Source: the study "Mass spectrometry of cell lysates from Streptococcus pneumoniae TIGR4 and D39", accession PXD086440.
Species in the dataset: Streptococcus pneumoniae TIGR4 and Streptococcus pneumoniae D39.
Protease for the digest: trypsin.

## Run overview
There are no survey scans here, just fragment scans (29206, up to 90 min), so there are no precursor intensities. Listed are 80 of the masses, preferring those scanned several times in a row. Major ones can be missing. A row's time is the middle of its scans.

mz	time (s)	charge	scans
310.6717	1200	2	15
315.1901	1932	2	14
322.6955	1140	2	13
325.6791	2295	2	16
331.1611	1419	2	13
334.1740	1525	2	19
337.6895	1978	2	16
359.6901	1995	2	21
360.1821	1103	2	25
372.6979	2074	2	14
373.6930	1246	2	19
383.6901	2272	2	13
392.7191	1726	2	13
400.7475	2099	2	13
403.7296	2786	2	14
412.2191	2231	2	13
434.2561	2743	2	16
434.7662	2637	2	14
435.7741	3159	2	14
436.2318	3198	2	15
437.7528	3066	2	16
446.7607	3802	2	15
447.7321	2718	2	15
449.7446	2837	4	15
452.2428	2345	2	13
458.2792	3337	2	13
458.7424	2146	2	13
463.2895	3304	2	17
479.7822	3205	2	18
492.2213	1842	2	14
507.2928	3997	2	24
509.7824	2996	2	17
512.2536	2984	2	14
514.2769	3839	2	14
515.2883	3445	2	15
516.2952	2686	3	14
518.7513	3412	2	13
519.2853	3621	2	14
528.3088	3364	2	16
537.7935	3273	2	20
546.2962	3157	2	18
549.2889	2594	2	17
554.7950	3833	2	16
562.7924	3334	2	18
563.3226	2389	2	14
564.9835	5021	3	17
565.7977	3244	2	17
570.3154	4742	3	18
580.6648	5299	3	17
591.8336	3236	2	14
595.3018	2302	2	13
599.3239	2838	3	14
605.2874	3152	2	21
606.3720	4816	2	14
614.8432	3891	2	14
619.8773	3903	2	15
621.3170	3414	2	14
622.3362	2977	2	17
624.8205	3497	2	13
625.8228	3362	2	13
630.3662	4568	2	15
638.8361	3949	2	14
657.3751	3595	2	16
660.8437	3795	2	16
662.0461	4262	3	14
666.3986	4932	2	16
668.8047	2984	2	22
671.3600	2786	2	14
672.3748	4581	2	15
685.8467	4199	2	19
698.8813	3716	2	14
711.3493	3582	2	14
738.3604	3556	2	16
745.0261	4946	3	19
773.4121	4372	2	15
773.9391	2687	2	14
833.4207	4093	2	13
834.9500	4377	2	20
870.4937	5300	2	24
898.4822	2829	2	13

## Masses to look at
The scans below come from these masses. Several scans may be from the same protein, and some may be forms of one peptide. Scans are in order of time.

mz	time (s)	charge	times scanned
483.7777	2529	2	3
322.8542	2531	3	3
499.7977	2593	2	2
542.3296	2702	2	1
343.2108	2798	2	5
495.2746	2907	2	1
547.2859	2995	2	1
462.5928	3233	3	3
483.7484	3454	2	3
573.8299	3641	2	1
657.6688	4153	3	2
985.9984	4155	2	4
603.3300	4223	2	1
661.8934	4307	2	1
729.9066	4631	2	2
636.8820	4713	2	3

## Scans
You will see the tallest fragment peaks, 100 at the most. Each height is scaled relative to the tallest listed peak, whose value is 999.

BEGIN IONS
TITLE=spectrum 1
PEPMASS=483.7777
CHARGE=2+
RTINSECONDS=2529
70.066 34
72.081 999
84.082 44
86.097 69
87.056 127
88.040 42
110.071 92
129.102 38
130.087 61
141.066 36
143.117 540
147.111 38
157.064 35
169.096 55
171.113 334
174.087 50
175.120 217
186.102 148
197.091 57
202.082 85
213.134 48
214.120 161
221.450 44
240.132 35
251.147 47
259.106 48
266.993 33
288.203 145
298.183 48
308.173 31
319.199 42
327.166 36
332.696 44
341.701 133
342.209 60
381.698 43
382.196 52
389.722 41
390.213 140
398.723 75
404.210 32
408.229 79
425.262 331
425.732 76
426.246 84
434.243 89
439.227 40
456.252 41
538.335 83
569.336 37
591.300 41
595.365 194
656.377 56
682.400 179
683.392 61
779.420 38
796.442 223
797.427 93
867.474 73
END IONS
Peptide: VANSGIHIR
Assignment confidence: very strong, 99%
Alternatives: n/a
Annotation: V immonium (72.081), L/I immonium (86.097), N immonium (87.056), H immonium (110.071), a2 (143.117), b2 (171.113), internal NS-CO (174.087), y1 (175.120), internal NS (202.082), y2 (288.203), y5++ (298.183), internal GIH (308.173), y6-H2O++ (332.696), y6++ (341.701), y7-H2O++ (389.722), y7-NH3++ (390.213), y7++ (398.723), y3-NH3 (408.229), y3 (425.262), y8-NH3++ (425.732), y8++ (434.243), y4 (538.335), y5 (595.365), y6 (682.400), y7-NH3 (779.420), y7 (796.442), y8 (867.474)

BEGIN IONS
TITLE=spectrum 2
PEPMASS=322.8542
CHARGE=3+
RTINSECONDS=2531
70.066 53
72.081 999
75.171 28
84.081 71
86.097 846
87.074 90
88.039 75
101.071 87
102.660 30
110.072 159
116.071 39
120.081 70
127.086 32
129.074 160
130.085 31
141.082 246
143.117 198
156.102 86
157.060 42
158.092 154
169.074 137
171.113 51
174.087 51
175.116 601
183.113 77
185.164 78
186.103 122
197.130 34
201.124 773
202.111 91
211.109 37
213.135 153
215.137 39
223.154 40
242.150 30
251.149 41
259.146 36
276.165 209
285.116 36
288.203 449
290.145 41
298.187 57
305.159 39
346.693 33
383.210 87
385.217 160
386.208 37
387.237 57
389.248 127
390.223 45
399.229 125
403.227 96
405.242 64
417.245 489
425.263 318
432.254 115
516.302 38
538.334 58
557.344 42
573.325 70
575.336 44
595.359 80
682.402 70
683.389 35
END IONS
Same neutral mass as scan 1, in a different charge state and at about the same time. Recurring here: that scan's b2, y1, y2, y3, y5, y5++ and y6.
Peptide: VANSGIHIR
Assignment confidence: very strong, 99%
Alternatives: n/a
Annotation: V immonium (72.081), L/I immonium (86.097), H immonium (110.072), a2 (143.117), y1-NH3 (158.092), b2 (171.113), y1 (175.116), y3++ (213.135), internal IH-CO (223.154), internal IH (251.149), y2 (288.203), y5++ (298.187), y3 (425.263), y5 (595.359), y6 (682.402)

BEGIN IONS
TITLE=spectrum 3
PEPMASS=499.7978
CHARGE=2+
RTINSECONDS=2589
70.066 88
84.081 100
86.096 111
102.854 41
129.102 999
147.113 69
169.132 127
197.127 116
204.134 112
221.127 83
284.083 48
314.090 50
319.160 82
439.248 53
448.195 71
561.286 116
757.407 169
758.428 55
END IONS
Peptide: IKPVLEDGK
Assignment confidence: very strong, 99%
Alternatives: n/a
Annotation: P immonium (70.066), K-NH3 immonium (84.081), L/I immonium (86.096), y1-H2O (129.102), y1 (147.113), y2 (204.134), y3 (319.160), y4 (448.195), y5 (561.286), y7 (757.407)

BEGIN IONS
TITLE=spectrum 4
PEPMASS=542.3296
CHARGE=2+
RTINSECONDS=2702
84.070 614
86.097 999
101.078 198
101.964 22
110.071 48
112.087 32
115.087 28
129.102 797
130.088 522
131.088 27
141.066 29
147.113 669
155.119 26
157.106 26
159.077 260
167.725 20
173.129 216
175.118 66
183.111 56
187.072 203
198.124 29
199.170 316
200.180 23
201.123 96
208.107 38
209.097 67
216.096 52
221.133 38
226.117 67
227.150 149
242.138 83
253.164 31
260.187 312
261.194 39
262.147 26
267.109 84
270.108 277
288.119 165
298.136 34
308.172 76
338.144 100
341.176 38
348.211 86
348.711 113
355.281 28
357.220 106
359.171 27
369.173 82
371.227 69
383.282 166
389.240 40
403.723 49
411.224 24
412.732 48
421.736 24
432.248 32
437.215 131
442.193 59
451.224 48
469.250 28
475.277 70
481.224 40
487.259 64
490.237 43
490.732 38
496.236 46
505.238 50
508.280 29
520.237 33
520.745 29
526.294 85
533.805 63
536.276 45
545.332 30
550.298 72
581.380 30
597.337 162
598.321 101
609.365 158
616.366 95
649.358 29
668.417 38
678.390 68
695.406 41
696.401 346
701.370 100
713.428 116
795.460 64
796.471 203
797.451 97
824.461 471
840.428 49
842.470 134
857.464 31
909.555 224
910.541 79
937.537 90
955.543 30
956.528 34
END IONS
Peptide: LIRPESQIK
Assignment confidence: strong, 90%
Alternatives: n/a
Annotation: L/I immonium (86.097), R-NH3 immonium (112.087), y1-H2O (129.102), y1-NH3 (130.088), y1 (147.113), b6++ (348.711), a3 (355.281), y3-NH3 (371.227), b3 (383.282), b7-H2O++ (403.723), b7++ (412.732), internal PESQ (442.193), b5 (609.365), b6-H2O (678.390), b6 (696.401), y6 (701.370), b7 (824.461), b8 (937.537)

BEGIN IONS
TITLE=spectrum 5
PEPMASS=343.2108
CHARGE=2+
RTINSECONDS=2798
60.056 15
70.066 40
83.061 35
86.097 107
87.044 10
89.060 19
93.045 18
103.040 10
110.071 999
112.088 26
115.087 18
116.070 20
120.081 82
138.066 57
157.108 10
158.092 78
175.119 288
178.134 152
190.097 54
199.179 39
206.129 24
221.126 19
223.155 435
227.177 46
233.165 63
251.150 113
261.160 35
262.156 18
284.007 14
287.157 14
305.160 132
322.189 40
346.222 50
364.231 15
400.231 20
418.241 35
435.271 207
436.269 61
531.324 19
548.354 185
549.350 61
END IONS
Peptide: no confident match

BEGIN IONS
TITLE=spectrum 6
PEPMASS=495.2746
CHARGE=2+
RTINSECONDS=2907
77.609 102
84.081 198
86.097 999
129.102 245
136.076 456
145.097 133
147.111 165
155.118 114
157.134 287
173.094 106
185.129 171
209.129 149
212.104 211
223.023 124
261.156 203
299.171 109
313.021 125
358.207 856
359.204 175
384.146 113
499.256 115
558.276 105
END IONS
Peptide: LANYGIPNK
Assignment confidence: very strong, 99%
Alternatives: n/a
Annotation: K-NH3 immonium (84.081), L/I immonium (86.097), y1-H2O (129.102), Y immonium (136.076), y1 (147.111), a2 (157.134), b2 (185.129), internal PN (212.104), y2 (261.156), b3 (299.171), y3 (358.207)

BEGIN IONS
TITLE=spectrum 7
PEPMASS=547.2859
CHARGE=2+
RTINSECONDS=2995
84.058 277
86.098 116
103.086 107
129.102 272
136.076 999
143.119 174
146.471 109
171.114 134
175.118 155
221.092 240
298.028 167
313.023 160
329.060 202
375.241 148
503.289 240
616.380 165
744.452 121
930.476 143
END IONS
Peptide: YGEQLQISR
Assignment confidence: very strong, 99%
Alternatives: n/a
Annotation: L/I immonium (86.098), Y immonium (136.076), y1 (175.118), b2 (221.092), y3 (375.241), y4 (503.289), y5 (616.380)

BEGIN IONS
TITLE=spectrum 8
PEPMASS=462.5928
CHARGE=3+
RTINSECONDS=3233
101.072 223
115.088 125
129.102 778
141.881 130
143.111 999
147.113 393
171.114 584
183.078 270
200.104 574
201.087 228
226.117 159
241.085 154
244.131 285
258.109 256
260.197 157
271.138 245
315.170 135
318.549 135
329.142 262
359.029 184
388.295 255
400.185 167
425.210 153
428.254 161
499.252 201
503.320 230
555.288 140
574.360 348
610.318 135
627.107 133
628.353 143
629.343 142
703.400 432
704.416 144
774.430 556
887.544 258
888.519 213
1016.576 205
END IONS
Peptide: VAAQELAEADKIK
Assignment confidence: very strong, 99%
Alternatives: n/a
Annotation: Q immonium (101.072), y1-H2O (129.102), y1 (147.113), b2 (171.114), y2 (260.197), internal AAQ (271.138), y3 (388.295), internal AAQE (400.185), internal ADKI (428.254), b5 (499.252), y4 (503.320), b11-NH3++ (555.288), y5 (574.360), y6 (703.400), y7 (774.430), y9 (1016.576)

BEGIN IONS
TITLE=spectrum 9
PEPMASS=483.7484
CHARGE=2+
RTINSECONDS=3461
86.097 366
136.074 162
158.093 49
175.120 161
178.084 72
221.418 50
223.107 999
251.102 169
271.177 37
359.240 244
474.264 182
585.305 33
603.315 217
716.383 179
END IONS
Peptide: SYIEDALR
Assignment confidence: very strong, 99%
Alternatives: n/a
Annotation: L/I immonium (86.097), Y immonium (136.074), y1-NH3 (158.093), y1 (175.120), a2 (223.107), b2 (251.102), y2-NH3 (271.177), y3 (359.240), y4 (474.264), y5-H2O (585.305), y5 (603.315), y6 (716.383)

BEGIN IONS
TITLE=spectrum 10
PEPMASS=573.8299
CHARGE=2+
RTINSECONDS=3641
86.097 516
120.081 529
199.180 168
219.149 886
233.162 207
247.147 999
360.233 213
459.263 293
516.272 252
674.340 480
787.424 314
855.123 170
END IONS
Peptide: VFILTGGPGTGK
Assignment confidence: strong, 90%
Alternatives: n/a
Annotation: L/I immonium (86.097), F immonium (120.081), a2 (219.149), b2 (247.147), b3 (360.233), y5 (459.263), y6 (516.272), y8 (674.340), y9 (787.424)

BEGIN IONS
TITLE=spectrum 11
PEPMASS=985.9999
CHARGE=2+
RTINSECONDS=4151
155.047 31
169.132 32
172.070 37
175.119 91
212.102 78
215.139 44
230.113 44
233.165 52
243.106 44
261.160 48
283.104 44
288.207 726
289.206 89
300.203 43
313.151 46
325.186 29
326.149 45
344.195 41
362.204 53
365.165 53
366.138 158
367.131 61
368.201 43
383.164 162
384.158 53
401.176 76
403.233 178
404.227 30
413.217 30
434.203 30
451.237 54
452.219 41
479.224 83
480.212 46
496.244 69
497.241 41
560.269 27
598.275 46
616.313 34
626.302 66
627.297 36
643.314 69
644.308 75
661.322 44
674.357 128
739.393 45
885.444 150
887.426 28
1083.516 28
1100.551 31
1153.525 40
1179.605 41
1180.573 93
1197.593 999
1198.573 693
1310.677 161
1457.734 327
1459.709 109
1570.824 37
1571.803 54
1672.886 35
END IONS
Peptide: GNQTIFLPNTPNGVDDIR
Assignment confidence: very strong, 99%
Alternatives: n/a
Annotation: b2-NH3 (155.047), b2 (172.070), y1 (175.119), internal PN (212.102), internal TI (215.139), internal QT (230.113), internal IF-CO (233.165), internal IF (261.160), b3-NH3 (283.104), y2 (288.207), internal PNT (313.151), internal LPN (325.186), b4-H2O (383.164), b4-NH3 (384.158), b4 (401.176), y3 (403.233), b5-H2O (496.244), b5-NH3 (497.241), b6-H2O (643.314), b6-NH3 (644.308), b6 (661.322), y6 (674.357), y8 (885.444), y10-NH3 (1083.516), y10 (1100.551), y11-NH3 (1180.573), y11 (1197.593), y12 (1310.677), y13 (1457.734), y14 (1570.824)

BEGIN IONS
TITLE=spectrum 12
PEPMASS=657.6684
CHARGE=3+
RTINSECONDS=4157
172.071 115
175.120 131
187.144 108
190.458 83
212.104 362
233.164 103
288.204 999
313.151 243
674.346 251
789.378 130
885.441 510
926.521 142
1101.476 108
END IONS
The same neutral mass as scan 11, in a different charge state and at about the same time. The peaks in common include scan 11's b2, y1, y2, y6 and y8.
Peptide: GNQTIFLPNTPNGVDDIR
Assignment confidence: strong, 90%
Alternatives: n/a
Annotation: b2 (172.071), y1 (175.120), internal PN (212.104), y2 (288.204), internal PNT (313.151), y6 (674.346), y8 (885.441)

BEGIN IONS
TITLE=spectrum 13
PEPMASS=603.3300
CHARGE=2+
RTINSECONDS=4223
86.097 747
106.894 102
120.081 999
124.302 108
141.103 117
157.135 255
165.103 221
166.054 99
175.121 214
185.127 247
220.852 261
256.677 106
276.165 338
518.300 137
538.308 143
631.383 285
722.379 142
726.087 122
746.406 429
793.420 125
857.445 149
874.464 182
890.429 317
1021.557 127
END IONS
Peptide: LAFQDLELTR
Assignment confidence: very strong, 99%
Alternatives: n/a
Annotation: L/I immonium (86.097), F immonium (120.081), a2 (157.135), y1 (175.121), b2 (185.127), y2 (276.165), y4 (518.300), y5 (631.383), y6 (746.406), y7-NH3 (857.445), y7 (874.464)

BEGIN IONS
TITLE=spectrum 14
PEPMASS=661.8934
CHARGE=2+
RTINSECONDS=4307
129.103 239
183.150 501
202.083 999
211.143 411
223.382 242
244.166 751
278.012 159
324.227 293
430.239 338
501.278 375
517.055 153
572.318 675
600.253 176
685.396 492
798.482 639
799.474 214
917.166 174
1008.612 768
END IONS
Peptide: SNLPILLAAPTGR
Assignment confidence: very strong, 99%
Alternatives: n/a
Annotation: internal LP-CO (183.150), b2 (202.083), internal LP (211.143), internal LPI (324.227), y4 (430.239), y5 (501.278), y6 (572.318), y7 (685.396), y8 (798.482), y10 (1008.612)

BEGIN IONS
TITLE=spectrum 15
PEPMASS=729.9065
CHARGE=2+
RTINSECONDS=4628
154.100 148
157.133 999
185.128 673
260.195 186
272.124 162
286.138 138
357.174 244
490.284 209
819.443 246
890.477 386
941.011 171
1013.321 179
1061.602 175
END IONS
Peptide: AIVDGLAESITELK
Assignment confidence: strong, 90%
Alternatives: n/a
Annotation: a2 (157.133), b2 (185.128), y2 (260.195), internal VDG (272.124), internal DGL (286.138), internal DGLA (357.174), y4 (490.284), y7 (819.443), y8 (890.477)

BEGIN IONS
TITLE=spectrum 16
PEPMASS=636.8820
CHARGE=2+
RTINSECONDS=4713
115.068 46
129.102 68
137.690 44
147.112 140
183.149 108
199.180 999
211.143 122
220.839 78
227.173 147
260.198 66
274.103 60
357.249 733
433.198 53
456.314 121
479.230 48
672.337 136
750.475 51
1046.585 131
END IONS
Peptide: LIGTGDLFVPLK
Assignment confidence: strong, 90%
Alternatives: n/a
Annotation: y1-H2O (129.102), y1 (147.112), internal PL-CO (183.149), a2 (199.180), internal PL (211.143), b2 (227.173), y2 (260.198), internal TGD (274.103), y3 (357.249), y4 (456.314), y10 (1046.585)

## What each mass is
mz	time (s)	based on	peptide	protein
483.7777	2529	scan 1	VANSGIHIR	Hypersensitive-induced reaction protein 4 (A0A0H2ZQC2)
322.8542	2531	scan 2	VANSGIHIR	Hypersensitive-induced reaction protein 4 (A0A0H2ZQC2)
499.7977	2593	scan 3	IKPVLEDGK	ychF
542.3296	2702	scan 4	LIRPESQIK	Hypersensitive-induced reaction protein 4 (A0A0H2ZQC2)
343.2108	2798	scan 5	not assigned	-
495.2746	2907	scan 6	LANYGIPNK	recD2
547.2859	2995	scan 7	YGEQLQISR	recD2
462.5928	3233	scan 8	VAAQELAEADKIK	Hypersensitive-induced reaction protein 4 (A0A0H2ZQC2)
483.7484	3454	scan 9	SYIEDALR	Hypersensitive-induced reaction protein 4 (A0A0H2ZQC2)
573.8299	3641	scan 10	VFILTGGPGTGK	recD2
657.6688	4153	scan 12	GNQTIFLPNTPNGVDDIR	Hypersensitive-induced reaction protein 4 (A0A0H2ZQC2)
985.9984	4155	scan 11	GNQTIFLPNTPNGVDDIR	Hypersensitive-induced reaction protein 4 (A0A0H2ZQC2)
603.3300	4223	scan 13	LAFQDLELTR	murF
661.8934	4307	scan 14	SNLPILLAAPTGR	recD2
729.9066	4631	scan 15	AIVDGLAESITELK	Hypersensitive-induced reaction protein 4 (A0A0H2ZQC2)
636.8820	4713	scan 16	LIGTGDLFVPLK	murF

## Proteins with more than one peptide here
- Scans 1, 2, 4, 8, 9, 11, 12 and 15: 6 peptides of Hypersensitive-induced reaction protein 4 (SPD_1984, A0A0H2ZQC2). These scans cover residues 44-52, 107-123, 189-201, 226-239 and 270-287 of its 299 residues.
- Scans 6, 7, 10 and 14: 4 peptides of ATP-dependent RecD2 DNA helicase (recD2, A0A0H2ZMS3). These scans cover residues 68-76, 157-165, 348-359 and 382-394 of its 788 residues.
- Scans 13 and 16: 2 peptides of UDP-N-acetylmuramoyl-tripeptide--D-alanyl-D-alanine ligase (murF, A0A0H2URC3). These scans cover residues 35-46 and 297-306 of its 457 residues.